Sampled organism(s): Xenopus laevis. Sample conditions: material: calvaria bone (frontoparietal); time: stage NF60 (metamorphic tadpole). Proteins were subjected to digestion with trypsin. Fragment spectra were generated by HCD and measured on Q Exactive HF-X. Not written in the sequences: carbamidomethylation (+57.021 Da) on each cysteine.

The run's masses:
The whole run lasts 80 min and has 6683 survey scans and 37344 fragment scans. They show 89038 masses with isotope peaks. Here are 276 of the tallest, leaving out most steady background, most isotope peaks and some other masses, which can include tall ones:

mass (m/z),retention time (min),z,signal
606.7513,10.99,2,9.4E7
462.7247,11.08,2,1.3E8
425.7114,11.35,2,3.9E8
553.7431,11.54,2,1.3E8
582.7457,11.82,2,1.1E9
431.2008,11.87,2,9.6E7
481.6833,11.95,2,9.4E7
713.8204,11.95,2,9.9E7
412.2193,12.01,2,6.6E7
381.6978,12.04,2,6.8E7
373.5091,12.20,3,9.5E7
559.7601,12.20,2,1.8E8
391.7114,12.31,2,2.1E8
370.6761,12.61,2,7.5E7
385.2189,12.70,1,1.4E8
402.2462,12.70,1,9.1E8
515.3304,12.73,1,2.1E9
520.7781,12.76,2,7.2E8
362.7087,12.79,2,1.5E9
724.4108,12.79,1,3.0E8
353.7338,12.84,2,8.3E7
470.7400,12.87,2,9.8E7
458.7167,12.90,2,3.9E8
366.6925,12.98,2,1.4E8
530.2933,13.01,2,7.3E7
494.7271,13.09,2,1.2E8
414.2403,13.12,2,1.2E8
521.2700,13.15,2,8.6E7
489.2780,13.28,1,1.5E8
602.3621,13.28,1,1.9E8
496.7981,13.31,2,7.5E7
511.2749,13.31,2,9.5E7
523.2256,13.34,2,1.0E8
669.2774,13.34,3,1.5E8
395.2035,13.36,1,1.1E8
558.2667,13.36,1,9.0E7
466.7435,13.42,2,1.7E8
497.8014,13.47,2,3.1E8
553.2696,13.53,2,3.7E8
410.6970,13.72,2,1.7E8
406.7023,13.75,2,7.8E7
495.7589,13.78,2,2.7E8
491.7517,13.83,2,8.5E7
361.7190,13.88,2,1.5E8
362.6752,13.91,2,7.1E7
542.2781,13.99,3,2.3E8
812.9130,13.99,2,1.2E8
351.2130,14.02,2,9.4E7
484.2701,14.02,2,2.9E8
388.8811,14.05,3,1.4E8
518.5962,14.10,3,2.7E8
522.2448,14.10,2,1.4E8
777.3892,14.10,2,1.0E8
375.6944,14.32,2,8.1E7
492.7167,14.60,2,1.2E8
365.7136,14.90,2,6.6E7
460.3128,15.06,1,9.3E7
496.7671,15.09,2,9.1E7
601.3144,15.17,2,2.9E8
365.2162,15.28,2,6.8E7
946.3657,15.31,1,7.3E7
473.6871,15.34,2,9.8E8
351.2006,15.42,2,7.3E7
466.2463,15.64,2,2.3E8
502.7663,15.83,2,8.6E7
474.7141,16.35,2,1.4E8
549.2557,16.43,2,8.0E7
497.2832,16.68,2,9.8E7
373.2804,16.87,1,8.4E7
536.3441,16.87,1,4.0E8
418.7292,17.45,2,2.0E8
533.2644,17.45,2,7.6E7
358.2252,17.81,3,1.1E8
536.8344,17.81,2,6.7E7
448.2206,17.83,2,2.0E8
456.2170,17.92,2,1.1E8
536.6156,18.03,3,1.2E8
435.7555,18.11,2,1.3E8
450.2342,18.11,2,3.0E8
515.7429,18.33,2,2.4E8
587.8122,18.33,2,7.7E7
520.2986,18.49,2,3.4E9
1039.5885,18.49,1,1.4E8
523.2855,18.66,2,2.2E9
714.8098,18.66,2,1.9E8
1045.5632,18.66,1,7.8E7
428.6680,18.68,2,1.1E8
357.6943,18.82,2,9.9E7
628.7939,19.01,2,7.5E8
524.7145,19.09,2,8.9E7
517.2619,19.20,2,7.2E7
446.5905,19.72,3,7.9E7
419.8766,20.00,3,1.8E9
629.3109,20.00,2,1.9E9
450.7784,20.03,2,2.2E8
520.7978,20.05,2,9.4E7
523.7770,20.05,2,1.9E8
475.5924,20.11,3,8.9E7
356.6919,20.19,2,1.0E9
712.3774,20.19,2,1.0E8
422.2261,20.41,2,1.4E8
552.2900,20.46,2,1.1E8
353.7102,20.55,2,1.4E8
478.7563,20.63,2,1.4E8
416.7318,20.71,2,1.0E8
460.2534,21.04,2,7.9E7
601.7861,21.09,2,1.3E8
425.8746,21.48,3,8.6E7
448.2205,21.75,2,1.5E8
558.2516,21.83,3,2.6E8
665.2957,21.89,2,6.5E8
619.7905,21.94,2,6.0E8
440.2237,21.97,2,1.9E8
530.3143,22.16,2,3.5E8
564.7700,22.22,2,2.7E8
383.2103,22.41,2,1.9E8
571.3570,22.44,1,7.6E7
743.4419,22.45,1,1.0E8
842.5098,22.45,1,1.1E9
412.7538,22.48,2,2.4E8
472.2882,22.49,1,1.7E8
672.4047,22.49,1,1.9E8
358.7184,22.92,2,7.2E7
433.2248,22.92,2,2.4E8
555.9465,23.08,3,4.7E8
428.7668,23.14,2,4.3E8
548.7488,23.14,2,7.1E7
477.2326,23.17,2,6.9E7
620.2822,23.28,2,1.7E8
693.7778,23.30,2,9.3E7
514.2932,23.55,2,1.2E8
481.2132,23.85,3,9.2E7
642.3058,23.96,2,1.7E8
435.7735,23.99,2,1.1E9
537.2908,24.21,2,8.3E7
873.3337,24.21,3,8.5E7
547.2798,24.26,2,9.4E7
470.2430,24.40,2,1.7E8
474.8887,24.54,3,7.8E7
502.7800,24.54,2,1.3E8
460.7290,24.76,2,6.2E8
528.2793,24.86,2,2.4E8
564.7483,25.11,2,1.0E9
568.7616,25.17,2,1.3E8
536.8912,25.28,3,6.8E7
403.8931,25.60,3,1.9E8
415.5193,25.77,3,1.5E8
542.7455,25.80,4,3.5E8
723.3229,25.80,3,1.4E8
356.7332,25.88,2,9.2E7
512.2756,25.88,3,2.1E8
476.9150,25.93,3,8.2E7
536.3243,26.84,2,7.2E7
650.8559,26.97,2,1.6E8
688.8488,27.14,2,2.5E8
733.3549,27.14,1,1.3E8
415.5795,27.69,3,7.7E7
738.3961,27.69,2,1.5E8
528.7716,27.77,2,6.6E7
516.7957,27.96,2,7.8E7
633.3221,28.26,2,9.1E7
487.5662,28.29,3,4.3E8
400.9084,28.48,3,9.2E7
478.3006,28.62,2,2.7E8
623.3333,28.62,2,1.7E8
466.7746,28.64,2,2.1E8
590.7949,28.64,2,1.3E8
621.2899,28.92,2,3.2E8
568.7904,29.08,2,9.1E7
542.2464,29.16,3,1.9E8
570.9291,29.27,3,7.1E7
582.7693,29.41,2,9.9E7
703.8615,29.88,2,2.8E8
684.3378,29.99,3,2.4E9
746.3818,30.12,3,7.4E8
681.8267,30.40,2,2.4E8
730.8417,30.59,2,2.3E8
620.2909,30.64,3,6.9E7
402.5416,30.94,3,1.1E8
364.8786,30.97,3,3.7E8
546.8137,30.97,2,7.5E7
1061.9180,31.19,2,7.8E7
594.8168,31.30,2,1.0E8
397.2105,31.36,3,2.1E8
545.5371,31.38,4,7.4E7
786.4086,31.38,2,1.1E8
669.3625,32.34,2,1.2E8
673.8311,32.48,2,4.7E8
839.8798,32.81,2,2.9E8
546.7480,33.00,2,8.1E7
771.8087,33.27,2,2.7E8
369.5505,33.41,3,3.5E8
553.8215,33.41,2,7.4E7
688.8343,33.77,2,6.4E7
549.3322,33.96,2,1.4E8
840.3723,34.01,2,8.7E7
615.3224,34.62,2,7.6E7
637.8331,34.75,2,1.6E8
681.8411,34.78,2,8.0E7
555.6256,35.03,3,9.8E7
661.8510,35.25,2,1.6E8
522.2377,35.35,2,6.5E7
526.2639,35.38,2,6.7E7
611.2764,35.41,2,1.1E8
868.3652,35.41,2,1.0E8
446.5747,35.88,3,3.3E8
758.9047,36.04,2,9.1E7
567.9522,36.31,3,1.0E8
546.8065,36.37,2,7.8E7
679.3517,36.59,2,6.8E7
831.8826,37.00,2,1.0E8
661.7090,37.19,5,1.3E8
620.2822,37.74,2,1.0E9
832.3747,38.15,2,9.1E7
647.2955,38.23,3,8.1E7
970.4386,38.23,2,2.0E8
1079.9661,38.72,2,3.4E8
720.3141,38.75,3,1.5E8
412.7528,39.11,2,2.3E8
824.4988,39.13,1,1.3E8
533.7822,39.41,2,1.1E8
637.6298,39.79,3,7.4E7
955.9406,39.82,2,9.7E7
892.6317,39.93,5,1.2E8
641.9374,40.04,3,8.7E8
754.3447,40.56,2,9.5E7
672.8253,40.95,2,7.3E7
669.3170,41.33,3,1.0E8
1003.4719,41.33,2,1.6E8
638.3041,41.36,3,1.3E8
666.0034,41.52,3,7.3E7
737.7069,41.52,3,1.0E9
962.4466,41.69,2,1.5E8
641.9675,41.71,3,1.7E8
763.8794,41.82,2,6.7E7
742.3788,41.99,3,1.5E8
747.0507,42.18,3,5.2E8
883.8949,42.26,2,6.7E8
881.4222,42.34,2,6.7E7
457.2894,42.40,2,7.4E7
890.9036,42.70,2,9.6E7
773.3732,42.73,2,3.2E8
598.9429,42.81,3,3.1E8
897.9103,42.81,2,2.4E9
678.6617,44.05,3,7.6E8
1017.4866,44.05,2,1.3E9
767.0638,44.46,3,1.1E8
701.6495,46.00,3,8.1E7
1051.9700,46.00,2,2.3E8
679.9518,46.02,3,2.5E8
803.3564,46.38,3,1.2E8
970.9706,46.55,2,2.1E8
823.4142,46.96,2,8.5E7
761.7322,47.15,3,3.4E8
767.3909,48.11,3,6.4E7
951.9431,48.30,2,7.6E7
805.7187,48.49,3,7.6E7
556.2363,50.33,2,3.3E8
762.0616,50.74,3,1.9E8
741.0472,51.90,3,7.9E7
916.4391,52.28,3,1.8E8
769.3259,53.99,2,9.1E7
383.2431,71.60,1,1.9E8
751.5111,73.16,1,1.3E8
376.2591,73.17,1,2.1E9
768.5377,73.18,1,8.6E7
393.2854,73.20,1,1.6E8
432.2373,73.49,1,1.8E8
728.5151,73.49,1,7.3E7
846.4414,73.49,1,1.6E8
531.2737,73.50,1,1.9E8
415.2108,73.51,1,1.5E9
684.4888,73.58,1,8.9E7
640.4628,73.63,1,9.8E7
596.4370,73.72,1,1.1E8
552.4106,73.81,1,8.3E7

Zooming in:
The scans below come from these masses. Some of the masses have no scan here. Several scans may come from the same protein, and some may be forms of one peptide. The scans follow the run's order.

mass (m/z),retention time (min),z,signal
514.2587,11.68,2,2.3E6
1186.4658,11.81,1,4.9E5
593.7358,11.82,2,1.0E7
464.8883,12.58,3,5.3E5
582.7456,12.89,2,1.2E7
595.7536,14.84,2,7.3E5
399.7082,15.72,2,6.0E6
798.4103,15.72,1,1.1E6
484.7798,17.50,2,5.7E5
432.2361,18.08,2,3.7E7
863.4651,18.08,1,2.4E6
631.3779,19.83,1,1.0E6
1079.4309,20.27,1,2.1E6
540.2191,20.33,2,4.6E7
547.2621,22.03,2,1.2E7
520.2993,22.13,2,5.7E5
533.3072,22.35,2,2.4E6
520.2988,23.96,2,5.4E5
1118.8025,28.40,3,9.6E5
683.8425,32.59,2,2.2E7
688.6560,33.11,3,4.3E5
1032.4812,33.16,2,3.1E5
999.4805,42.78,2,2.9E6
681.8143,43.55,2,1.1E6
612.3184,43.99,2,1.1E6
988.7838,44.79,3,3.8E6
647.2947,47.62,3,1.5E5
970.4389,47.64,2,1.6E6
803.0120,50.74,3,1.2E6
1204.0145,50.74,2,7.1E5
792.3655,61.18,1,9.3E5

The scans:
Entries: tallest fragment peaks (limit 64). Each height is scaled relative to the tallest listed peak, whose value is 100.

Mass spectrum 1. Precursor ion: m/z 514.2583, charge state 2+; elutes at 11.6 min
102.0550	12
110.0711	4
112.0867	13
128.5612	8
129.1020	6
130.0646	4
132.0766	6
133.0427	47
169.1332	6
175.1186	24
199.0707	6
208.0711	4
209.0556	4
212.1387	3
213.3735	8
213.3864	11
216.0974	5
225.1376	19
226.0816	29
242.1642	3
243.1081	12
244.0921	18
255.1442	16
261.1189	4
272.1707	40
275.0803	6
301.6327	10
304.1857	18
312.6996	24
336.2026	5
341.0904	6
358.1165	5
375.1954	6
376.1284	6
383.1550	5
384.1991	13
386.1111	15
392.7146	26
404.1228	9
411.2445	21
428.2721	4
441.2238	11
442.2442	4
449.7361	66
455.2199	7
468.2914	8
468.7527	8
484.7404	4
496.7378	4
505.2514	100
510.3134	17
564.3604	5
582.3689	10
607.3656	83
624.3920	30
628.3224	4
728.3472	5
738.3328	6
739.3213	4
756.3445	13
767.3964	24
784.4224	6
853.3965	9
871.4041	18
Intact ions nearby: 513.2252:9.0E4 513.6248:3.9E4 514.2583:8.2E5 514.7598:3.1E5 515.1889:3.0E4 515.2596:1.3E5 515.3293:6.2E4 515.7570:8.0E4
Assigned peaks: 175.1186: y1 +R; 272.1707: y2 +P; 428.2721: y3 +R; 624.3920: y5 +PV; 312.6996: y5++; 784.4224: y6 +C; 392.7146: y6++; 449.7361: y7++ +N; 244.0921: b2 +EN; 404.1228: b3 +C; 756.3445: b6 +PVR; 853.3965: b7 +P; 255.1442: y2-NH3; 411.2445: y3-NH3; 510.3134: y4-NH3; 607.3656: y5-NH3; 304.1857: y5-NH3++; 767.3964: y6-NH3; 384.1991: y6-NH3++; 441.2238: y7-NH3++; 226.0816: b2-H2O; 386.1111: b3-H2O; 738.3328: b6-H2O; 739.3213: b6-NH3; 102.0550: a1; 216.0974: a2; 376.1284: a3; 728.3472: a6; 505.2514: prec-H2O++; 275.0803: internal NC; 112.0867: imm R-NH3; 133.0427: imm C(cam)
Likeliest peptide: ENCPVRPR
Match probability: 99%

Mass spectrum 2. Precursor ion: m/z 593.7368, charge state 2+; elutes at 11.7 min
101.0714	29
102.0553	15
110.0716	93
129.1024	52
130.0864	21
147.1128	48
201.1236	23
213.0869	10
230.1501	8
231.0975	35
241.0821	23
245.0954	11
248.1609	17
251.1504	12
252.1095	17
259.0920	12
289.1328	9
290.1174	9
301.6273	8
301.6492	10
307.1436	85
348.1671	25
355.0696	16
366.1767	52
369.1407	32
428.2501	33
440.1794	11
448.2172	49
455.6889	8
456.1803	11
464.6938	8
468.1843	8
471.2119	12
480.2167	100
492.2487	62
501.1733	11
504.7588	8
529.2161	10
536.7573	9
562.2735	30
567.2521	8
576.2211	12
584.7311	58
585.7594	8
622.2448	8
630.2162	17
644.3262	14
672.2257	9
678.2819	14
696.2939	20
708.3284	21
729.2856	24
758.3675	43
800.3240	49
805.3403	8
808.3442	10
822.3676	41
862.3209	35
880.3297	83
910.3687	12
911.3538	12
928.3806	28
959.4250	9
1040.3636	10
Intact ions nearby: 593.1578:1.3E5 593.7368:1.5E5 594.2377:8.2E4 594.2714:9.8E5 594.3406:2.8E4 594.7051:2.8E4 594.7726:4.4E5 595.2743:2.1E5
Assigned peaks: 147.1128: y1 +K; 307.1436: y2 +C; 501.1733: y4 +GD[+21.9819]; 630.2162: y5 +E; 729.2856: y6 +V; 800.3240: y7 +A; 928.3806: y8 +Q; 464.6938: y8++; 529.2161: y9++ +E; 259.0920: b2 +EE; 880.3297: b8; 1040.3636: b9 +C; 129.1024: y1-H2O; 130.0864: y1-NH3; 289.1328: y2-H2O; 290.1174: y2-NH3; 910.3687: y8-H2O; 911.3538: y8-NH3; 455.6889: y8-H2O++; 456.1803: y8-NH3++; 241.0821: b2-H2O; 369.1407: b3-H2O; 440.1794: b4-H2O; 862.3209: b8-H2O; 102.0553: a1; 231.0975: a2; 584.7311: prec-H2O++; 355.0696: internal GD[+21.9819]C; 101.0714: imm Q
Likeliest peptide: EEQAVEGDCK, carrying a sodium ion in place of a proton (+21.982 Da) at an undetermined site
Match probability: 90%

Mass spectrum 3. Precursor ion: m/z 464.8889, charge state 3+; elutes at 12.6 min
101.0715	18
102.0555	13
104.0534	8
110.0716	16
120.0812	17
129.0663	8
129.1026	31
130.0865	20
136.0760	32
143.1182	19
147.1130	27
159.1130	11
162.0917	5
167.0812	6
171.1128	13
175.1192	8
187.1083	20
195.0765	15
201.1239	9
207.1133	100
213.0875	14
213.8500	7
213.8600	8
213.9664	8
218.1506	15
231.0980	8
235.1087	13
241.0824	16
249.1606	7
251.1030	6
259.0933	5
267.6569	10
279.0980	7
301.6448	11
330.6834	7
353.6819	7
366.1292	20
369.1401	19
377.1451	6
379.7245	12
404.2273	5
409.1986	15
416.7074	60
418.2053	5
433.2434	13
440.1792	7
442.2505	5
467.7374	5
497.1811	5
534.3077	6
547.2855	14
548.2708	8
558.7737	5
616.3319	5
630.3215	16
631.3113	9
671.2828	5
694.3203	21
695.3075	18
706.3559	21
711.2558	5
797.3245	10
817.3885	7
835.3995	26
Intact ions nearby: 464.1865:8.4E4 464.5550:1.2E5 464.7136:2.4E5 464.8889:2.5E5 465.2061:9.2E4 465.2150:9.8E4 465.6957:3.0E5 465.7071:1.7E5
Assigned peaks: 147.1130: y1 +K; 534.3077: y4 +CKV; 267.6569: y4++; 706.3559: y6 +GD; 353.6819: y6++; 835.3995: y7 +E; 418.2053: y7++; 467.7374: y8++ +V; 259.0933: b2 +EE; 129.1026: y1-H2O; 130.0865: y1-NH3; 817.3885: y7-H2O; 409.1986: y7-H2O++; 558.7737: y10-NH3++; 241.0824: b2-H2O; 369.1401: b3-H2O; 440.1792: b4-H2O; 102.0555: a1; 231.0980: a2; 101.0715: imm Q
Likeliest peptide: EEQAVEGDCKVK as its M+1 isotope
Match probability: 99%

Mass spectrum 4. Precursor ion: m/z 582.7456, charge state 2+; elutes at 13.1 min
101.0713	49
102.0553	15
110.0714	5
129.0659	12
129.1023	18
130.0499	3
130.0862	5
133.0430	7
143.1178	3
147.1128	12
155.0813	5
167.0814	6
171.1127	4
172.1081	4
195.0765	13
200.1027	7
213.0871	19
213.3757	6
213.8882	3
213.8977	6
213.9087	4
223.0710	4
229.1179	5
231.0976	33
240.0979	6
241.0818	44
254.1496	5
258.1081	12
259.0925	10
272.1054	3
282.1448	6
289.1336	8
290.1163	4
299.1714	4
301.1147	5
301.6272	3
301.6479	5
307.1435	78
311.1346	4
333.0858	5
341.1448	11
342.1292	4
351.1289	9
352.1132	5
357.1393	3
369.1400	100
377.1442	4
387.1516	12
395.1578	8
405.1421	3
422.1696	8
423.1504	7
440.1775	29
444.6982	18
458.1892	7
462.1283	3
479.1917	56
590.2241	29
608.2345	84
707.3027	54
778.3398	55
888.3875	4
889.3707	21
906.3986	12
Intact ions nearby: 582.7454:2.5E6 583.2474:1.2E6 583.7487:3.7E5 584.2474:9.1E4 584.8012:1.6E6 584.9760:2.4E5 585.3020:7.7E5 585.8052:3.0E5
Compared with scan 2, the neutral mass is about 21.98 Da lighter. Shared peaks include scan 2's b2, y1 and y2. Shifted by that mass: that scan's y4 to 479.1917, y5 to 608.2345, y6 to 707.3027, y7 to 778.3398, y8 to 906.3986.
Assigned peaks: 147.1128: y1 +K; 307.1435: y2 +C; 422.1696: y3 +D; 479.1917: y4 +G; 608.2345: y5 +E; 707.3027: y6 +V; 778.3398: y7 +A; 906.3986: y8 +Q; 259.0925: b2 +EE; 387.1516: b3 +Q; 458.1892: b4 +A; 129.1023: y1-H2O; 130.0862: y1-NH3; 289.1336: y2-H2O; 290.1163: y2-NH3; 405.1421: y3-NH3; 590.2241: y5-H2O; 888.3875: y8-H2O; 889.3707: y8-NH3; 444.6982: y8-H2O++; 241.0818: b2-H2O; 369.1400: b3-H2O; 440.1775: b4-H2O; 102.0553: a1; 231.0976: a2; 143.1178: internal AV-CO; 171.1127: internal AV; 172.1081: internal QA-CO; 200.1027: internal QA; 229.1179: internal VE; 240.0979: internal EQ-H2O; 258.1081: internal EQ; 299.1714: internal QAV; 333.0858: internal GDC; 462.1283: internal EGDC; 101.0713: imm Q; 133.0430: imm C(cam)
Likeliest peptide: EEQAVEGDCK
Match probability: 99%

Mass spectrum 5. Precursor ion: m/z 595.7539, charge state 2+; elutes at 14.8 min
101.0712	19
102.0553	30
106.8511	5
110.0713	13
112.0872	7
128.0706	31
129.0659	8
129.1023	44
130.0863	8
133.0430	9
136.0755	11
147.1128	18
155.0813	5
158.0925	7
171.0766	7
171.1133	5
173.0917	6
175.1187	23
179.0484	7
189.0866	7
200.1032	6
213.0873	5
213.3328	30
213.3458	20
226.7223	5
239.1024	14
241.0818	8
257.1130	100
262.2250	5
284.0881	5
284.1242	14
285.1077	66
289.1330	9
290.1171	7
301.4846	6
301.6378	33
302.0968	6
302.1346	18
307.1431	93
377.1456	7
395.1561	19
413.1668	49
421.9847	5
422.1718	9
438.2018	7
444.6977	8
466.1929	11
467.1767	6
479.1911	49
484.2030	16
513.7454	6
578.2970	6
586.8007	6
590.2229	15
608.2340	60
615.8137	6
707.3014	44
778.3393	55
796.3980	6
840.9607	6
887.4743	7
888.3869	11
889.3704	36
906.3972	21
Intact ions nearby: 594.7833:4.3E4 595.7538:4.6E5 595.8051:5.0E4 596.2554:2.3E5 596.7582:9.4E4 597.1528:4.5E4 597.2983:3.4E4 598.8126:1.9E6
Relative to scan 4, the neutral mass is about 26.02 Da heavier. Recurring here: scan 4's y1, y2, y3, y4, y5, y6, y7 and y8. Moved by the same mass: that scan's b2 to 285.1077, b3 to 413.1668, b4 to 484.2030.
Assigned peaks: 147.1128: y1 +K; 307.1431: y2 +C; 422.1718: y3 +D; 479.1911: y4 +G; 608.2340: y5 +E; 707.3014: y6 +V; 778.3393: y7 +A; 906.3972: y8 +Q; 285.1077: b2 +[+26.0157]-EE; 413.1668: b3 +Q; 484.2030: b4 +A; 129.1023: y1-H2O; 130.0863: y1-NH3; 289.1330: y2-H2O; 290.1171: y2-NH3; 590.2229: y5-H2O; 888.3869: y8-H2O; 889.3704: y8-NH3; 444.6977: y8-H2O++; 395.1561: b3-H2O; 466.1929: b4-H2O; 467.1767: b4-NH3; 128.0706: a1; 257.1130: a2; 171.1133: internal AV; 200.1032: internal QA; 284.0881: internal EGD-H2O; 302.0968: internal EGD; 101.0712: imm Q; 102.0553: imm E; 133.0430: imm C(cam)
Likeliest peptide: [+26.0157]-EEQAVEGDCK
Match probability: 90%

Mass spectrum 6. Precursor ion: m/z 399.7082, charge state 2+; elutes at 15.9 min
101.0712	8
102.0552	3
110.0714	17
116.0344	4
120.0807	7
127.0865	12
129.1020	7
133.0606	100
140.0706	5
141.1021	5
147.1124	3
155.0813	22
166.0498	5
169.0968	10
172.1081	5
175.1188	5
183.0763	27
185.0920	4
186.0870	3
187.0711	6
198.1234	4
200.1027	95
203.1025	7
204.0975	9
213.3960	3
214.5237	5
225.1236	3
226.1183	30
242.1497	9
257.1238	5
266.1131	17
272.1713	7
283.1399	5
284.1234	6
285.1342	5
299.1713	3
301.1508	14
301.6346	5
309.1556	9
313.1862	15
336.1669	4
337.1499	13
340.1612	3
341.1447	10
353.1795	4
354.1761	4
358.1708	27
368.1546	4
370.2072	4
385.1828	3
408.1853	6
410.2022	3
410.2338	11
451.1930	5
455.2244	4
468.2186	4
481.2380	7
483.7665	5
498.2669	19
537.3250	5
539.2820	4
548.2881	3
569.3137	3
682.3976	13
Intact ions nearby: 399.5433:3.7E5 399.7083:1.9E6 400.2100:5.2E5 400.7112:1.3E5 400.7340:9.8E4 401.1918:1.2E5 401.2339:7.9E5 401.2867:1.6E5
Assigned peaks: 133.0606: y1 +N; 204.0975: y2 +A; 301.1508: y3 +P; 358.1708: y4 +G; 200.1027: b2 +AQ; 313.1862: b3 +I; 498.2669: b5 +QG; 116.0344: y1-NH3; 186.0870: y2-H2O; 187.0711: y2-NH3; 283.1399: y3-H2O; 284.1234: y3-NH3; 340.1612: y4-H2O; 341.1447: y4-NH3; 183.0763: b2-NH3; 481.2380: b5-NH3; 172.1081: a2; 127.0865: internal GP-CO; 141.1021: internal PA-CO; 155.0813: internal GP; 169.0968: internal PA; 226.1183: internal GPA; 242.1497: internal QI; 299.1713: internal IQG; 354.1761: internal QGPA; 370.2072: internal QIQ; 101.0712: imm Q
Likeliest peptide: AQIQGPAN
Match probability: 99%

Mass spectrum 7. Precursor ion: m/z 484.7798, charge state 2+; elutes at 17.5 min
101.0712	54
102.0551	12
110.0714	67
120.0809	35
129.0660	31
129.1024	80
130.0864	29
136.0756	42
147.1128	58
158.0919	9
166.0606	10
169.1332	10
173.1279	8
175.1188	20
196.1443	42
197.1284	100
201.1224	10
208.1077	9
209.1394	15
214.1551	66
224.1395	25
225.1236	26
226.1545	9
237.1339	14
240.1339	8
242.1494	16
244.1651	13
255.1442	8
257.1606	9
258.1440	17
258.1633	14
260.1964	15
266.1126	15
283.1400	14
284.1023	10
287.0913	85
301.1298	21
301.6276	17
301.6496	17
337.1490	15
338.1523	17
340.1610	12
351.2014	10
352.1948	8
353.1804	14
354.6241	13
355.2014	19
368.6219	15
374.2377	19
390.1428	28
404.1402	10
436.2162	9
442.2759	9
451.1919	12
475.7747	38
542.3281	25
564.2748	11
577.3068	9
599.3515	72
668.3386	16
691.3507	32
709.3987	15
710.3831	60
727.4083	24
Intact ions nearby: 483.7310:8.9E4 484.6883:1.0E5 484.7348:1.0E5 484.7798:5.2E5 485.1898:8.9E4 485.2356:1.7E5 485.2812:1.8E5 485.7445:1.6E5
Assigned peaks: 147.1128: y1 +K; 260.1964: y2 +I; 374.2377: y3 +N; 542.3281: y5 +PA; 599.3515: y6 +G; 727.4083: y7 +Q; 242.1494: b2 +QI; 129.1024: y1-H2O; 130.0864: y1-NH3; 710.3831: y7-NH3; 224.1395: b2-H2O; 225.1236: b2-NH3; 352.1948: b3-H2O; 353.1804: b3-NH3; 577.3068: b6-H2O; 691.3507: b7-H2O; 101.0712: a1; 214.1551: a2; 475.7747: prec-H2O++; 283.1400: internal QGP; 340.1610: internal GPAN
Likeliest peptide: QIQGPANIK
Match probability: 99%

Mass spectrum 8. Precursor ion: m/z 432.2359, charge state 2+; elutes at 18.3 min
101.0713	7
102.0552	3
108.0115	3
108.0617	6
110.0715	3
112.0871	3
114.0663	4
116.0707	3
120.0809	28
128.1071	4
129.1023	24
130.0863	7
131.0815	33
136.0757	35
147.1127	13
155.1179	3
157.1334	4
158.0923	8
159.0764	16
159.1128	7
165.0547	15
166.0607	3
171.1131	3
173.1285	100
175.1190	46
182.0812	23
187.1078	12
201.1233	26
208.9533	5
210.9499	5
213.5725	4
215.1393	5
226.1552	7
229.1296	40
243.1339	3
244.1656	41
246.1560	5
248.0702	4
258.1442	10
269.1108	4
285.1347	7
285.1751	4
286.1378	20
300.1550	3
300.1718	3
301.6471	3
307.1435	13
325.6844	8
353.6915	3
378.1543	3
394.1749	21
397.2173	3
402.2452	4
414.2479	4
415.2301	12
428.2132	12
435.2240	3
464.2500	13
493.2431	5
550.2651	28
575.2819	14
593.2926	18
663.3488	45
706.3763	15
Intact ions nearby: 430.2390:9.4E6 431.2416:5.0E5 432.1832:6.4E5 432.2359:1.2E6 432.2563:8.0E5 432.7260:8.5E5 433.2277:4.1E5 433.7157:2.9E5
Assigned peaks: 147.1127: y1 +K; 307.1435: y2 +C; 394.1749: y3 +S; 493.2431: y4 +V; 550.2651: y5 +G; 663.3488: y6 +L; 201.1233: b2 +TV; 129.1023: y1-H2O; 130.0863: y1-NH3; 173.1285: a2
Likeliest peptide: TVLGVSCK
Match probability: 99%

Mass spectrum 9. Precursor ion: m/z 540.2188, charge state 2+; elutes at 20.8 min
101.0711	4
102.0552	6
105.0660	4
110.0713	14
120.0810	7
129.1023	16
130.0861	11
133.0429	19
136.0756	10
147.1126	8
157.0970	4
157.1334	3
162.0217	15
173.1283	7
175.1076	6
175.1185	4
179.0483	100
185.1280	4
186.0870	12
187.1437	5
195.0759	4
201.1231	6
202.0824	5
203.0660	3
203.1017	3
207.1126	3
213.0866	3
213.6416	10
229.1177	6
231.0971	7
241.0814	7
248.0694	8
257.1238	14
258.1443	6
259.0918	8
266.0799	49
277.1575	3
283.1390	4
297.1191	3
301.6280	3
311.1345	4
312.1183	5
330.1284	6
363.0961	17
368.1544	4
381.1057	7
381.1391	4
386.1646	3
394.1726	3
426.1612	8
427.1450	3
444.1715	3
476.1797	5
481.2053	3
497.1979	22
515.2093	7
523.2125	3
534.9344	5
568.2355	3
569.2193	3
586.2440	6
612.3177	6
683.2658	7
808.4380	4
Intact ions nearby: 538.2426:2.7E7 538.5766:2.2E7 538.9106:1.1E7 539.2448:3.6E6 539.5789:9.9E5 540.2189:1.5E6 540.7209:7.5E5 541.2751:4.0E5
Assigned peaks: 179.0483: y1 +C; 266.0799: y2 +S; 381.1057: y3 +D; 259.0918: b2 +EE; 330.1284: b3 +A; 444.1715: b4 +N; 515.2093: b5 +A; 586.2440: b6 +A; 248.0694: y2-H2O; 363.0961: y3-H2O; 476.1797: y4-H2O; 241.0814: b2-H2O; 312.1183: b3-H2O; 426.1612: b4-H2O; 427.1450: b4-NH3; 497.1979: b5-H2O; 568.2355: b6-H2O; 569.2193: b6-NH3; 102.0552: a1; 231.0971: a2; 157.1334: internal AL-CO; 185.1280: internal AL; 186.0870: internal AN; 201.1231: internal LD-CO; 203.0660: internal DS; 229.1177: internal LD; 257.1238: internal ANA; 386.1646: internal EANA; 133.0429: imm C(cam)
Likeliest peptide: EEANAALDSC
Match probability: 99%

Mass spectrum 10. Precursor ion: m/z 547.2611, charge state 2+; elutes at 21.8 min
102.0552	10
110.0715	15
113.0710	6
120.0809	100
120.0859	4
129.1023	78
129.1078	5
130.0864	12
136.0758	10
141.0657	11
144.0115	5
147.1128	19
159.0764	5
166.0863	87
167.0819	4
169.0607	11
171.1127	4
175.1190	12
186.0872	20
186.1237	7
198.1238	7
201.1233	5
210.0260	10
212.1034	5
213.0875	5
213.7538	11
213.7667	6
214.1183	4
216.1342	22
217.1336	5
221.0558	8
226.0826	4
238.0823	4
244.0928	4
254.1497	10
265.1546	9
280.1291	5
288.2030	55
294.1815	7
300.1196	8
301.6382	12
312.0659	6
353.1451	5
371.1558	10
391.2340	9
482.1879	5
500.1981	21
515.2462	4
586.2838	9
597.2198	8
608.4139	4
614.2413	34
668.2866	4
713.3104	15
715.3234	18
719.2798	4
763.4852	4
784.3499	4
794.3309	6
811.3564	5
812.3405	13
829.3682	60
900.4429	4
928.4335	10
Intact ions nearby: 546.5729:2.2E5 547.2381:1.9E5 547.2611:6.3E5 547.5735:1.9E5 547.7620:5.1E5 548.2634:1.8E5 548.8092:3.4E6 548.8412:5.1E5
Assigned peaks: 166.0863: y1 +F; 265.1546: y2 +V; 216.1342: b2 +SK; 515.2462: b5 +PDS; 586.2838: b6 +A; 715.3234: b7 +E; 829.3682: b8 +N; 928.4335: b9 +V; 198.1238: b2-H2O; 811.3564: b8-H2O; 812.3405: b8-NH3; 900.4429: a9; 300.1196: internal PDS; 371.1558: internal PDSA; 500.1981: internal PDSAE; 614.2413: internal PDSAEN; 102.0552: imm E; 120.0809: imm F
Likeliest peptide: SKPDSAENVF
Match probability: 98%

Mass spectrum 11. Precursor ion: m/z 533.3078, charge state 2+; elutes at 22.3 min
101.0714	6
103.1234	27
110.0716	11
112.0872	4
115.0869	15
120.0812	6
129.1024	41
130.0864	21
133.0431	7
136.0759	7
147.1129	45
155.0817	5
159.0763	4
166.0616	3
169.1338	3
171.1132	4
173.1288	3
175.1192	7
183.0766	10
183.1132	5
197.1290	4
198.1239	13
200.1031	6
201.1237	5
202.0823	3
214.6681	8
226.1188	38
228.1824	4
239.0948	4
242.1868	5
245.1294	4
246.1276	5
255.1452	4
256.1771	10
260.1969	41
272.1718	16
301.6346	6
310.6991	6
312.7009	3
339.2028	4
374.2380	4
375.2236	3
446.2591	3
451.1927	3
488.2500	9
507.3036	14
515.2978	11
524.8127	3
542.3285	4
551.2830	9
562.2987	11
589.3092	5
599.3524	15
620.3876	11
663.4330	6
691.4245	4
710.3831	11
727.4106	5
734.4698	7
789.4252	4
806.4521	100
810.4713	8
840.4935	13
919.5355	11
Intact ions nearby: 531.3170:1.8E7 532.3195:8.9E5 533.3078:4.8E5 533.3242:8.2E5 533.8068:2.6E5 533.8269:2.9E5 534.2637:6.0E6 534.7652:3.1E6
Relative to scan 7, this peptide measures about 97.06 Da heavier. Shared peaks include scan 7's y1, y2, y3, y5, y6 and y7. Shifted by that mass: scan 7's b2 to 339.2028 (b3 here).
Assigned peaks: 147.1129: y1 +K; 260.1969: y2 +I; 374.2380: y3 +N; 542.3285: y5 +PA; 599.3524: y6 +G; 727.4106: y7 +Q; 840.4935: y8 +I; 226.1188: b2 +[+26.0157]-AQ; 339.2028: b3 +I; 129.1024: y1-H2O; 130.0864: y1-NH3; 242.1868: y2-H2O; 710.3831: y7-NH3; 198.1239: a2; 101.0714: imm Q
Likeliest peptide: [+26.0157]-AQIQGPANIK
Match probability: 90%

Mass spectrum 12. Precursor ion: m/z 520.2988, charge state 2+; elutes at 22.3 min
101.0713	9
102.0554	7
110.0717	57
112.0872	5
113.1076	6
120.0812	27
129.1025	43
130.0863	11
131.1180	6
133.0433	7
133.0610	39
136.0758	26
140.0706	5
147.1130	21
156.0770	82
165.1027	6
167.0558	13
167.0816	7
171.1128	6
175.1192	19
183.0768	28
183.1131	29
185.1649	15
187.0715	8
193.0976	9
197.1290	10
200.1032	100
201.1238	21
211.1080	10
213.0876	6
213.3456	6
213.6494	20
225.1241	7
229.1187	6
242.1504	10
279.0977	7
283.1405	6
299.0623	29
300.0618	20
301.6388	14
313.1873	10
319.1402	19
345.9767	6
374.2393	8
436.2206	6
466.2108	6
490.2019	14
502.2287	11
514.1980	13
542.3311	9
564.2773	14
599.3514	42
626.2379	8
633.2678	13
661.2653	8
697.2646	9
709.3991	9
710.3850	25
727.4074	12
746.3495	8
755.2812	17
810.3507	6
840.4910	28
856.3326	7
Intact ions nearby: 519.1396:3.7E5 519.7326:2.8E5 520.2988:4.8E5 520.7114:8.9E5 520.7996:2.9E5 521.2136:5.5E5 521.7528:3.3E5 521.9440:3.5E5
Relative to scan 11, the neutral mass is about 26.02 Da lighter. Shared peaks include scan 11's y1, y3, y5, y6, y7 and y8. Shifted by that mass: that scan's b2 to 200.1032, b3 to 313.1873.
Assigned peaks: 147.1130: y1 +K; 374.2393: y3 +NI; 542.3311: y5 +PA; 599.3514: y6 +G; 727.4074: y7 +Q; 840.4910: y8 +I; 200.1032: b2 +AQ; 313.1873: b3 +I; 129.1025: y1-H2O; 130.0863: y1-NH3; 710.3850: y7-NH3; 183.0768: b2-NH3; 283.1405: internal QGP; 101.0713: imm Q
Likeliest peptide: AQIQGPANIK
Match probability: 99%

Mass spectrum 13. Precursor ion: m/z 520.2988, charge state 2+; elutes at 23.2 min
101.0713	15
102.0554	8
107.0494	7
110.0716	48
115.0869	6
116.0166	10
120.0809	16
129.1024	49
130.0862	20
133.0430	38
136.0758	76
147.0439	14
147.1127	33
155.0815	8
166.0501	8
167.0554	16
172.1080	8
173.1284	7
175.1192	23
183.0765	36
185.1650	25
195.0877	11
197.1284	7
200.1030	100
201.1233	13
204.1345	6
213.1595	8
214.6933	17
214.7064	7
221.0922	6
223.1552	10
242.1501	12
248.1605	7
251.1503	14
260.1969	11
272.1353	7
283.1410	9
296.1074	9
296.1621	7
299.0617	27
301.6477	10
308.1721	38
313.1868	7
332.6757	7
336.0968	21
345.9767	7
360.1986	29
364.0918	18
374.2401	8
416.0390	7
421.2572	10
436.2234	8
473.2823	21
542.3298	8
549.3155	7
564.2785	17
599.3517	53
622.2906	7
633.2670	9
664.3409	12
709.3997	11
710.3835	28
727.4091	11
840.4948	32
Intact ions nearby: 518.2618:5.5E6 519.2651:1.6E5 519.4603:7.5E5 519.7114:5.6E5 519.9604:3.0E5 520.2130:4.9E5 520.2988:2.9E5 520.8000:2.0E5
Same precursor as scan 12. The peaks in common include that scan's b2, b3, y1, y3, y5, y6, y7 and y8.
Assigned peaks: 147.1127: y1 +K; 260.1969: y2 +I; 374.2401: y3 +N; 542.3298: y5 +PA; 599.3517: y6 +G; 727.4091: y7 +Q; 840.4948: y8 +I; 200.1030: b2 +AQ; 313.1868: b3 +I; 129.1024: y1-H2O; 130.0862: y1-NH3; 710.3835: y7-NH3; 183.0765: b2-NH3; 296.1621: b3-NH3; 172.1080: a2; 283.1410: internal QGP; 101.0713: imm Q
Likeliest peptide: AQIQGPANIK
Match probability: 99%

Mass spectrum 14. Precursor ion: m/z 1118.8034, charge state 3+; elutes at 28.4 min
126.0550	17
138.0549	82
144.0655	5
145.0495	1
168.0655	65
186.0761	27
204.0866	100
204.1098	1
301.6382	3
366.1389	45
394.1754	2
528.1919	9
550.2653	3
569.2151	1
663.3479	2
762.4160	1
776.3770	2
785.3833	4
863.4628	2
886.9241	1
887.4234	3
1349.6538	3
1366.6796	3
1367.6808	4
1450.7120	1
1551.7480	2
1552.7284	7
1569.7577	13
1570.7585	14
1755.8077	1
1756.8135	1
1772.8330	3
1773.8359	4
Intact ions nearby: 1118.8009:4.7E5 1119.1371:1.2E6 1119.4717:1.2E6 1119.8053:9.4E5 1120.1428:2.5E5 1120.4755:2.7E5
Assigned peaks: 394.1754: y3 +SCK; 550.2653: y5 +GV; 663.3479: y6 +L; 762.4160: y7 +V; 863.4628: y8 +T; 138.0549: HexNAc fragment oxonium; 144.0655: HexNAc fragment oxonium; 168.0655: HexNAc-2H2O oxonium; 186.0761: HexNAc-H2O oxonium; 204.0866: HexNAc oxonium; 366.1389: HexHexNAc oxonium; 528.1919: Hex2HexNAc oxonium; 785.3833: Y1++; 886.9241: Y2++; 1366.6796: Y0; 1569.7577: Y1; 1772.8330: Y2; 1367.6808: Y0 M+1; 1570.7585: Y1 M+1; 1773.8359: Y2 M+1
Likeliest peptide: QGGN[+1987.7138]FTVLGVSCK
Match probability: 90%

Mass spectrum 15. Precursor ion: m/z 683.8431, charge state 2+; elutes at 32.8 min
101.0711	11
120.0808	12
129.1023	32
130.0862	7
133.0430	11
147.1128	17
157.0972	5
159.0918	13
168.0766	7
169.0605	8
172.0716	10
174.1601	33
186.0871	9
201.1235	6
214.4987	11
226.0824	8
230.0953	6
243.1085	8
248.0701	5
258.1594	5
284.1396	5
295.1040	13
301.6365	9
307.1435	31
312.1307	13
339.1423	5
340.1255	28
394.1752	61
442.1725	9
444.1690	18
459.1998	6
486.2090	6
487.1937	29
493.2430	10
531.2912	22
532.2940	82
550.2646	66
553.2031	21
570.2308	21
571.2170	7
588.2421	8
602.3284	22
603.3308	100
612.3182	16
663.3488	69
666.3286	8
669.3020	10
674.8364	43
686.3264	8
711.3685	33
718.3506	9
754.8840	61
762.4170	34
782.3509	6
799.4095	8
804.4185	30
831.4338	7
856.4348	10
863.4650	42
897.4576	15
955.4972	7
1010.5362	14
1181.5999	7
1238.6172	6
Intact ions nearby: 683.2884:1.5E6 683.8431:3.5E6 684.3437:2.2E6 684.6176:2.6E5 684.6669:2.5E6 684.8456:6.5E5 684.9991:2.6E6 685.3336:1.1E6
Compared with scan 8, the neutral mass is about 503.21 Da heavier. Recurring here: scan 8's y1, y2, y3, y4, y5 and y6.
Assigned peaks: 147.1128: y1 +K; 307.1435: y2 +C; 394.1752: y3 +S; 493.2430: y4 +V; 550.2646: y5 +G; 663.3488: y6 +L; 762.4170: y7 +V; 863.4650: y8 +T; 1010.5362: y9 +F; 1181.5999: y11 +GN; 1238.6172: y12 +G; 186.0871: b2 +QG; 243.1085: b3 +G; 129.1023: y1-H2O; 130.0862: y1-NH3; 168.0766: b2-H2O; 169.0605: b2-NH3; 226.0824: b3-NH3; 339.1423: b4-H2O; 340.1255: b4-NH3; 486.2090: b5-H2O; 487.1937: b5-NH3; 588.2421: b6-NH3; 686.3264: b7-H2O; 799.4095: b8-H2O; 856.4348: b9-H2O; 955.4972: b10-H2O; 101.0711: a1; 674.8364: prec-H2O++; 157.0972: internal GV; 172.0716: internal GN; 201.1235: internal TV; 248.0701: internal SC; 120.0808: imm F; 133.0430: imm C(cam)
Likeliest peptide: QGGNFTVLGVSCK
Match probability: 99%

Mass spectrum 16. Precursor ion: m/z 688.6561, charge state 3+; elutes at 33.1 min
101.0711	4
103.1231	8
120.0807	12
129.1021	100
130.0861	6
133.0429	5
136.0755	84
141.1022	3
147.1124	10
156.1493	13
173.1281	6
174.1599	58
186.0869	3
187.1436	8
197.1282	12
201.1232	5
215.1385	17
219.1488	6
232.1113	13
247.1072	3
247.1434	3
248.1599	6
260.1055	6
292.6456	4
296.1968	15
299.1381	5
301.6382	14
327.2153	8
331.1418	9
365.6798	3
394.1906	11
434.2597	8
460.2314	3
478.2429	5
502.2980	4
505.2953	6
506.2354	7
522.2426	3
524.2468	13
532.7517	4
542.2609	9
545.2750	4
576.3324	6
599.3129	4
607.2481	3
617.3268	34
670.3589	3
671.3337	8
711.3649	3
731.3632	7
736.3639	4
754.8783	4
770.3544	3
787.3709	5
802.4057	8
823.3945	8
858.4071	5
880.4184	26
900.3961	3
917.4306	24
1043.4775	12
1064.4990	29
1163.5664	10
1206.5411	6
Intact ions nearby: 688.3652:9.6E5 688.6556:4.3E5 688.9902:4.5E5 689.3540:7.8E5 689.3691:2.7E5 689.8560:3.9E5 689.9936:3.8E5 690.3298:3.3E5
Assigned peaks: 147.1124: y1 +K; 248.1599: y2 +T; 434.2597: y4 +SV; 505.2953: y5 +A; 576.3324: y6 +A; 736.3639: y7 +C; 823.3945: y8 +S; 880.4184: y9 +G; 1043.4775: y10 +Y; 522.2426: y10++; 1206.5411: y11 +Y; 260.1055: b2 +CV; 331.1418: b3 +A; 545.2750: b5 +LT; 787.3709: b8 +GQG; 858.4071: b9 +A; 129.1021: y1-H2O; 130.0861: y1-NH3; 770.3544: b8-NH3; 133.0429: a1; 232.1113: a2; 101.0711: imm Q; 136.0755: imm Y
Likeliest peptide: CVALTGQGAYYGSCAASVTK
Match probability: 99%

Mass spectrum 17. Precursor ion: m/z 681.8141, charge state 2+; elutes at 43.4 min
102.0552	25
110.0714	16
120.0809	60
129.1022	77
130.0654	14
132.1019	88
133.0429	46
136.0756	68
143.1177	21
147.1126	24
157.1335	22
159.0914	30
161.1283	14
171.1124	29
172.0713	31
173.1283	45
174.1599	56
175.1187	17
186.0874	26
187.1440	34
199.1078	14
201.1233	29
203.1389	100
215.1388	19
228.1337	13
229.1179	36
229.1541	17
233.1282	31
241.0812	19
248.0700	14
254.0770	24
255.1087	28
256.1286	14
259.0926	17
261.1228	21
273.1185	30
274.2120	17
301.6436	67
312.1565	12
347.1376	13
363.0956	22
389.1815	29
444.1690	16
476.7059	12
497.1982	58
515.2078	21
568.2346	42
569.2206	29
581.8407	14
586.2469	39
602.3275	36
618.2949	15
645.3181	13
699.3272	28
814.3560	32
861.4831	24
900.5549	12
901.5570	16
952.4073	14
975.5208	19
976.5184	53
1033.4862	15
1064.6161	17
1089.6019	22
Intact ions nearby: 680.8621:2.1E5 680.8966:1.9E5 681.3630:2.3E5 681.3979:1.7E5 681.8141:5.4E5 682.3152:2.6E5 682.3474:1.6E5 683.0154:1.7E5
Against scan 9, the neutral mass is about 283.19 Da heavier. The peaks in common include scan 9's b2, b4, b5 and b6.
Assigned peaks: 132.1019: y1 +L; 203.1389: y2 +A; 1033.4862: y10; 259.0926: b2 +EE; 444.1690: b4 +AN; 515.2078: b5 +A; 586.2469: b6 +A; 699.3272: b7 +L; 814.3560: b8 +D; 241.0812: b2-H2O; 497.1982: b5-H2O; 568.2346: b6-H2O; 569.2206: b6-NH3; 102.0552: a1; 347.1376: internal SCV; 363.0956: internal DSC; 133.0429: imm C(cam)
Likeliest peptide: EEANAALDSCVAL
Match probability: 99%

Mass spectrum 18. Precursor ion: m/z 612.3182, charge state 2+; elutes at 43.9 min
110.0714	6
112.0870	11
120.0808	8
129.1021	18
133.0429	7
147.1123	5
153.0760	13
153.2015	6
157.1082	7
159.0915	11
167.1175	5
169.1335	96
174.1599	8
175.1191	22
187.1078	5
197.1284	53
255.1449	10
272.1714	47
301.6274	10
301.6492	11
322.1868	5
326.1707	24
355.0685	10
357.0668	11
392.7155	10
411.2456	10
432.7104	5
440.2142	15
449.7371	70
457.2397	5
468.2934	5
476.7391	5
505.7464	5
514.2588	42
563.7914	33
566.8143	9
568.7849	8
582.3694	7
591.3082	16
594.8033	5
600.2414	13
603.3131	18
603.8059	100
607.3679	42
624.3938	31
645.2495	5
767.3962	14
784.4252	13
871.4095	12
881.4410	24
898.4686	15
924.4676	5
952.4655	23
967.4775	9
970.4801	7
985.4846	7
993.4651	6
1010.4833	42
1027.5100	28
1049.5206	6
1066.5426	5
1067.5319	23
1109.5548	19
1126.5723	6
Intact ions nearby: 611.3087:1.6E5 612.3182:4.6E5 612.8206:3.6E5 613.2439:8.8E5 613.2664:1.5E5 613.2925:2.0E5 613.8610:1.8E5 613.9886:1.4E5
Against scan 1, the neutral mass is about 196.12 Da heavier. Recurring here: that scan's y1, y2, y5, y6, y6++ and y7++. Shifted by that mass: that scan's b2 to 440.2142 (b4 here), b3 to 600.2414 (b5 here), b6 to 952.4655 (b8 here), b7 to 1049.5206 (b9 here).
Assigned peaks: 175.1191: y1 +R; 272.1714: y2 +P; 624.3938: y5 +PVR; 784.4252: y6 +C; 392.7155: y6++; 898.4686: y7 +N; 449.7371: y7++; 1027.5100: y8 +E; 514.2588: y8++; 1126.5723: y9 +V; 563.7914: y9++; 197.1284: b2 +PV; 326.1707: b3 +E; 440.2142: b4 +N; 600.2414: b5 +C; 952.4655: b8 +PVR; 476.7391: b8++; 1049.5206: b9 +P; 157.1082: y1-H2O; 255.1449: y2-NH3; 411.2456: y3-NH3; 607.3679: y5-NH3; 767.3962: y6-NH3; 881.4410: y7-NH3; 1010.4833: y8-NH3; 505.7464: y8-NH3++; 1109.5548: y9-NH3; 169.1335: a2; 924.4676: a8; 603.3131: prec-H2O++; 603.8059: prec-NH3++; 112.0870: imm R-NH3; 133.0429: imm C(cam)
Likeliest peptide: PVENCPVRPR
Match probability: 99%

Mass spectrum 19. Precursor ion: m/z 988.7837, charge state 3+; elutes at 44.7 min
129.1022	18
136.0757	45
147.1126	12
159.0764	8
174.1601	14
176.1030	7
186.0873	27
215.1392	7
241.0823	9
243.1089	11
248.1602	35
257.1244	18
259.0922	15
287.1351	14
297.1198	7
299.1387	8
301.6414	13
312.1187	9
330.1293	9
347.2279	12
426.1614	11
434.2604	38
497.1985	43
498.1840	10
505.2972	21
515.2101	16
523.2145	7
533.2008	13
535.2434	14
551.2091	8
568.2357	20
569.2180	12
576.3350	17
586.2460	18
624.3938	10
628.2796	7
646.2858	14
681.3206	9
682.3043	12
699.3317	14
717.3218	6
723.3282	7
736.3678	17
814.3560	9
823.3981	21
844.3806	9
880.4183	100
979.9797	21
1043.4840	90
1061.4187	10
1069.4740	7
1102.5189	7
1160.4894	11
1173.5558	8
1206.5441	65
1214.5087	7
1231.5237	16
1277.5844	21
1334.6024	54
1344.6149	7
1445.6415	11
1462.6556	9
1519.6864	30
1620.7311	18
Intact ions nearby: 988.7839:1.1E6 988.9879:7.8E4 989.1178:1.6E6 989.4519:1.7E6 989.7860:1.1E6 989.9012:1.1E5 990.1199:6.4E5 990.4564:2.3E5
Relative to scan 16, the neutral mass is about 900.38 Da heavier. Shared peaks include that scan's y4, y5, y6, y7, y8, y9, y10 and y11. Shifted by that mass: scan 16's b2 to 1160.4894 (b11 here), b3 to 1231.5237 (b12 here).
Assigned peaks: 147.1126: y1 +K; 248.1602: y2 +T; 347.2279: y3 +V; 434.2604: y4 +S; 505.2972: y5 +A; 576.3350: y6 +A; 736.3678: y7 +C; 823.3981: y8 +S; 880.4183: y9 +G; 1043.4840: y10 +Y; 1206.5441: y11 +Y; 1277.5844: y12 +A; 1334.6024: y13 +G; 1462.6556: y14 +Q; 1519.6864: y15 +G; 1620.7311: y16 +T; 259.0922: b2 +EE; 330.1293: b3 +A; 515.2101: b5 +NA; 586.2460: b6 +A; 699.3317: b7 +L; 814.3560: b8 +D; 1061.4187: b10 +SC; 1160.4894: b11 +V; 1231.5237: b12 +A; 1344.6149: b13 +L; 129.1022: y1-H2O; 723.3282: y14-NH3++; 241.0823: b2-H2O; 312.1187: b3-H2O; 426.1614: b4-H2O; 497.1985: b5-H2O; 498.1840: b5-NH3; 568.2357: b6-H2O; 569.2180: b6-NH3; 681.3206: b7-H2O; 682.3043: b7-NH3; 1214.5087: b12-NH3; 159.0764: internal TG; 186.0873: internal AN; 215.1392: internal LT; 243.1089: internal GQG; 257.1244: internal ANA; 287.1351: internal TGQ; 136.0757: imm Y
Likeliest peptide: EEANAALDSCVALTGQGAYYGSCAASVTK
Match probability: 99%

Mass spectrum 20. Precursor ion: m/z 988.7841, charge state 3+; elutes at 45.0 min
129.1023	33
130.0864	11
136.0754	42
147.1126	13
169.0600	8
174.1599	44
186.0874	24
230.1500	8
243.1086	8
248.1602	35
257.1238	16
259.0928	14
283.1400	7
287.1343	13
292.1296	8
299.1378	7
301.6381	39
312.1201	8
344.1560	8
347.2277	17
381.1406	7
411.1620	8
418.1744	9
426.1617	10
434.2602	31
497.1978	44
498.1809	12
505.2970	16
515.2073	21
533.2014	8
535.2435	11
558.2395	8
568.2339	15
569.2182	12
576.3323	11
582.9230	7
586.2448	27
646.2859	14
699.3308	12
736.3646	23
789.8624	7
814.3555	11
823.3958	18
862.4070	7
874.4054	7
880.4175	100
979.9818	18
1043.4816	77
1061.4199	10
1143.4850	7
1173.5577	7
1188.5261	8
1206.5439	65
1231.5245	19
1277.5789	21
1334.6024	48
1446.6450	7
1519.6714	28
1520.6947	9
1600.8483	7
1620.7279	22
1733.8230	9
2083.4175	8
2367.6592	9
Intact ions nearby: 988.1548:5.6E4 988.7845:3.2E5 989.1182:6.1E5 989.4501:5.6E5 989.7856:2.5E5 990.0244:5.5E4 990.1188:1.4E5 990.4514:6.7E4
The same precursor as scan 19 and at about the same time. Shared peaks include that scan's y8, y9, y10, y11, y12, y13, y15 and y16.
Assigned peaks: 147.1126: y1 +K; 248.1602: y2 +T; 347.2277: y3 +V; 434.2602: y4 +S; 505.2970: y5 +A; 576.3323: y6 +A; 736.3646: y7 +C; 823.3958: y8 +S; 880.4175: y9 +G; 1043.4816: y10 +Y; 1206.5439: y11 +Y; 1277.5789: y12 +A; 1334.6024: y13 +G; 1519.6714: y15 +GQ; 1620.7279: y16 +T; 1733.8230: y17 +L; 259.0928: b2 +EE; 515.2073: b5 +ANA; 586.2448: b6 +A; 699.3308: b7 +L; 814.3555: b8 +D; 1061.4199: b10 +SC; 1231.5245: b12 +VA; 129.1023: y1-H2O; 130.0864: y1-NH3; 230.1500: y2-H2O; 862.4070: y9-H2O; 1188.5261: y11-H2O; 312.1201: b3-H2O; 426.1617: b4-H2O; 497.1978: b5-H2O; 498.1809: b5-NH3; 568.2339: b6-H2O; 569.2182: b6-NH3; 186.0874: internal AN; 243.1086: internal GQG; 257.1238: internal ANA; 287.1343: internal TGQ; 292.1296: internal GAY; 344.1560: internal TGQG; 418.1744: internal SCVA; 136.0754: imm Y
Likeliest peptide: EEANAALDSCVALTGQGAYYGSCAASVTK
Match probability: 99%

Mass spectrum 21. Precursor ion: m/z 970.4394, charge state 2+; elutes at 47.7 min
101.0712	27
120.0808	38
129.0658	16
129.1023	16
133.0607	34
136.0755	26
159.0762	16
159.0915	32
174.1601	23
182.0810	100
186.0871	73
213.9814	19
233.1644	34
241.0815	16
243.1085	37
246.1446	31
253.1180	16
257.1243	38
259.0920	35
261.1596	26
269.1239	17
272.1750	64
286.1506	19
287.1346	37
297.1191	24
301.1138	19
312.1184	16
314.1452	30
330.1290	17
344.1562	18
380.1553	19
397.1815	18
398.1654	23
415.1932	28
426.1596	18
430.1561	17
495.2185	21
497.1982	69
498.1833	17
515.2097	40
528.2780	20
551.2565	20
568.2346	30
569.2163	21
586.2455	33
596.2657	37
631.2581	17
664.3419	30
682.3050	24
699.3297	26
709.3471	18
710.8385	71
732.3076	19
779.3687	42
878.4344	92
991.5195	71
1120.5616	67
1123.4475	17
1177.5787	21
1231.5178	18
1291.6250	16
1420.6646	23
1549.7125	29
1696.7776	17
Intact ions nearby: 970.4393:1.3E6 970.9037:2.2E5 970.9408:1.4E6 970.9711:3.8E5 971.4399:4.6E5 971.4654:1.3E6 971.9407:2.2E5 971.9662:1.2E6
Compared with scan 17, the neutral mass is about 577.25 Da heavier. Recurring here: that scan's b2, b5, b6 and b7. Moved by the same mass: that scan's y1 to 709.3471 (y7 here).
Assigned peaks: 182.0810: y1 +Y; 253.1180: y2 +A; 495.2185: y5 +GQG; 596.2657: y6 +T; 709.3471: y7 +L; 259.0920: b2 +EE; 330.1290: b3 +A; 515.2097: b5 +NA; 586.2455: b6 +A; 699.3297: b7 +L; 1231.5178: b12; 241.0815: b2-H2O; 312.1184: b3-H2O; 426.1596: b4-H2O; 497.1982: b5-H2O; 498.1833: b5-NH3; 568.2346: b6-H2O; 569.2163: b6-NH3; 682.3050: b7-NH3; 243.1085: internal GQG; 257.1243: internal ANA; 269.1239: internal TGQ-H2O; 287.1346: internal TGQ; 314.1452: internal GQGA; 344.1562: internal TGQG; 101.0712: imm Q; 136.0755: imm Y
Likeliest peptide: EEANAALDSCVALTGQGAY
Match probability: 99%

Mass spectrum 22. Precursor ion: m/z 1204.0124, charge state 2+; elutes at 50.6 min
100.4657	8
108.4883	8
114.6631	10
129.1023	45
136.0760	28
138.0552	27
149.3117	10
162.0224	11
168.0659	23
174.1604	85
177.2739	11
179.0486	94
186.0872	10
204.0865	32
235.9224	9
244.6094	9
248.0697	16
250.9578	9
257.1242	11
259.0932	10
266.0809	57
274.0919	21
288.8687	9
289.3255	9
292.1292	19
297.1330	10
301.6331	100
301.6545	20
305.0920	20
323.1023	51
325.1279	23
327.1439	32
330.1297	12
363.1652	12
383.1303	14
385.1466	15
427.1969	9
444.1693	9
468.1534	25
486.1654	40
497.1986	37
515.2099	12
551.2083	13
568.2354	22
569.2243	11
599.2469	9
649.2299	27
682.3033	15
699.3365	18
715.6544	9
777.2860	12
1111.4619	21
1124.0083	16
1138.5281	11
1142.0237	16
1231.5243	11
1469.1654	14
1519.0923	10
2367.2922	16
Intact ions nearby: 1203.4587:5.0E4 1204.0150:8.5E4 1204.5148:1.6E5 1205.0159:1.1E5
Compared with scan 21, this peptide measures about 467.15 Da heavier. Shared peaks include scan 21's b2, b3, b5, b7 and b12. Moved by the same mass: that scan's y1 to 649.2299 (y5 here).
Assigned peaks: 179.0486: y1 +C; 266.0809: y2 +S; 323.1023: y3 +G; 486.1654: y4 +Y; 649.2299: y5 +Y; 777.2860: y7 +GA; 259.0932: b2 +EE; 330.1297: b3 +A; 444.1693: b4 +N; 515.2099: b5 +A; 699.3365: b7 +AL; 1231.5243: b12; 248.0697: y2-H2O; 305.0920: y3-H2O; 468.1534: y4-H2O; 497.1986: b5-H2O; 568.2354: b6-H2O; 569.2243: b6-NH3; 682.3033: b7-NH3; 186.0872: internal AN; 257.1242: internal ANA; 292.1292: internal GAY; 136.0760: imm Y
Likeliest peptide: EEANAALDSCVALTGQGAYYGSC
Match probability: 99%

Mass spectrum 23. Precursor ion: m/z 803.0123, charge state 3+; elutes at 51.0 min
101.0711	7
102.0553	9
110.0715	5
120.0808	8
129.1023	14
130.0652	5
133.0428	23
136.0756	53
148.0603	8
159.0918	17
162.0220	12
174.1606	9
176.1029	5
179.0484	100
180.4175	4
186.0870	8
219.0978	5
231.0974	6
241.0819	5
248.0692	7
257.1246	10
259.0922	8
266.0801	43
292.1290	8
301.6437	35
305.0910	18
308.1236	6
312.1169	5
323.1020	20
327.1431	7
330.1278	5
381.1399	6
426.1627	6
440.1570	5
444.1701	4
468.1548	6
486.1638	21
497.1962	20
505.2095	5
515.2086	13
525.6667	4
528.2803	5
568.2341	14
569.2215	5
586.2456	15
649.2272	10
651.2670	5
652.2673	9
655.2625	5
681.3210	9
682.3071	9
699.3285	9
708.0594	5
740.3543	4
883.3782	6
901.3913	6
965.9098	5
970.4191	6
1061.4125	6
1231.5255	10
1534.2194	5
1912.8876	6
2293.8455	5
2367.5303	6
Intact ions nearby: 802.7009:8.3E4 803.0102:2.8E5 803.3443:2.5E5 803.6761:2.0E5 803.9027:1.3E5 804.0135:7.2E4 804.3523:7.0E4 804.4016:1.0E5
The same neutral mass as scan 22, at another charge and at about the same time. The peaks in common include scan 22's b5, b7, b12, y1, y2, y3, y4 and y5.
Assigned peaks: 179.0484: y1 +C; 266.0801: y2 +S; 323.1020: y3 +G; 486.1638: y4 +Y; 649.2272: y5 +Y; 259.0922: b2 +EE; 330.1278: b3 +A; 444.1701: b4 +N; 515.2086: b5 +A; 586.2456: b6 +A; 699.3285: b7 +L; 901.3913: b9 +DS; 1061.4125: b10 +C; 1231.5255: b12 +VA; 248.0692: y2-H2O; 305.0910: y3-H2O; 468.1548: y4-H2O; 241.0819: b2-H2O; 312.1169: b3-H2O; 426.1627: b4-H2O; 497.1962: b5-H2O; 568.2341: b6-H2O; 569.2215: b6-NH3; 681.3210: b7-H2O; 682.3071: b7-NH3; 883.3782: b9-H2O; 102.0553: a1; 231.0974: a2; 186.0870: internal AN; 257.1246: internal ANA; 292.1290: internal GAY; 308.1236: internal YGS; 101.0711: imm Q; 133.0428: imm C(cam); 136.0756: imm Y
Likeliest peptide: EEANAALDSCVALTGQGAYYGSC
Match probability: 99%

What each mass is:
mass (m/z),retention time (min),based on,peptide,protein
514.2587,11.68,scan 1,ENCPVRPR,Cystatin fetuin-A-type domain-containing protein (A0A974CTW0)
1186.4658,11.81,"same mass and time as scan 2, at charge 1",EEQAVEGDCK with a sodium ion in place of a proton (+21.982 Da) (unlocalised),Cystatin fetuin-A-type domain-containing protein (A0A974CTW0)
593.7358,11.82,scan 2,"EEQAVEGDCK, carrying a sodium ion in place of a proton (+21.982 Da) at an undetermined site",Cystatin fetuin-A-type domain-containing protein (A0A974CTW0)
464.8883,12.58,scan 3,EEQAVEGDCKVK as its M+1 isotope,Cystatin fetuin-A-type domain-containing protein (A0A974CTW0)
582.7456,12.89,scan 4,EEQAVEGDCK,Cystatin fetuin-A-type domain-containing protein (A0A974CTW0)
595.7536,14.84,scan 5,[+26.0157]-EEQAVEGDCK,Cystatin fetuin-A-type domain-containing protein (A0A974CTW0)
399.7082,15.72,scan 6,AQIQGPAN,Cystatin fetuin-A-type domain-containing protein (A0A974CTW0)
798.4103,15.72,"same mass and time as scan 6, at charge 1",AQIQGPAN,Cystatin fetuin-A-type domain-containing protein (A0A974CTW0)
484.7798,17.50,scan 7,QIQGPANIK,Cystatin fetuin-A-type domain-containing protein (A0A974CTW0)
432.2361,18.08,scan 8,TVLGVSCK,Cystatin fetuin-A-type domain-containing protein (A0A974CTW0)
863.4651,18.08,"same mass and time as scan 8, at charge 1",TVLGVSCK,Cystatin fetuin-A-type domain-containing protein (A0A974CTW0)
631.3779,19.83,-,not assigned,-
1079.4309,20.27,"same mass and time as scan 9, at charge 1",EEANAALDSC,Cystatin fetuin-A-type domain-containing protein (A0A974CTW0)
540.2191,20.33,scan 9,EEANAALDSC,Cystatin fetuin-A-type domain-containing protein (A0A974CTW0)
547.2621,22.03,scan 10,SKPDSAENVF,Cystatin fetuin-A-type domain-containing protein (A0A974CTW0)
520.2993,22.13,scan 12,AQIQGPANIK,Cystatin fetuin-A-type domain-containing protein (A0A974CTW0)
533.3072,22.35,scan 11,[+26.0157]-AQIQGPANIK,Cystatin fetuin-A-type domain-containing protein (A0A974CTW0)
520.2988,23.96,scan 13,AQIQGPANIK,Cystatin fetuin-A-type domain-containing protein (A0A974CTW0)
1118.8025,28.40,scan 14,QGGN[+1987.7138]FTVLGVSCK,Cystatin fetuin-A-type domain-containing protein (A0A974CTW0)
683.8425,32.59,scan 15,QGGNFTVLGVSCK,Cystatin fetuin-A-type domain-containing protein (A0A974CTW0)
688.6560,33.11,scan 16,CVALTGQGAYYGSCAASVTK,Cystatin fetuin-A-type domain-containing protein (A0A974CTW0)
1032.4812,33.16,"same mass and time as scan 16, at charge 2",CVALTGQGAYYGSCAASVTK,Cystatin fetuin-A-type domain-containing protein (A0A974CTW0)
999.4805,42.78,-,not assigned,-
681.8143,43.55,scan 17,EEANAALDSCVAL,Cystatin fetuin-A-type domain-containing protein (A0A974CTW0)
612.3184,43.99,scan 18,PVENCPVRPR,Cystatin fetuin-A-type domain-containing protein (A0A974CTW0)
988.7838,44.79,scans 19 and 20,EEANAALDSCVALTGQGAYYGSCAASVTK,Cystatin fetuin-A-type domain-containing protein (A0A974CTW0)
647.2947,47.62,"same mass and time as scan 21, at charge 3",EEANAALDSCVALTGQGAY,Cystatin fetuin-A-type domain-containing protein (A0A974CTW0)
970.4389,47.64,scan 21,EEANAALDSCVALTGQGAY,Cystatin fetuin-A-type domain-containing protein (A0A974CTW0)
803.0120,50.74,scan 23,EEANAALDSCVALTGQGAYYGSC,Cystatin fetuin-A-type domain-containing protein (A0A974CTW0)
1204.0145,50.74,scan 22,EEANAALDSCVALTGQGAYYGSC,Cystatin fetuin-A-type domain-containing protein (A0A974CTW0)
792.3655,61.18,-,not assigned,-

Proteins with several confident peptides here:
- Scans 1, 2, 3, 4, 5, 6, 7, 8, 9, 10, 11, 12, 13, 14, 15, 16, 17, 18, 19, 20, 21, 22 and 23: 16 peptides of Cystatin fetuin-A-type domain-containing protein (XELAEV_18029649mg, A0A974CTW0). These scans cover residues 112-133, 137-159, 204-213 and 228-256 of its 355 residues.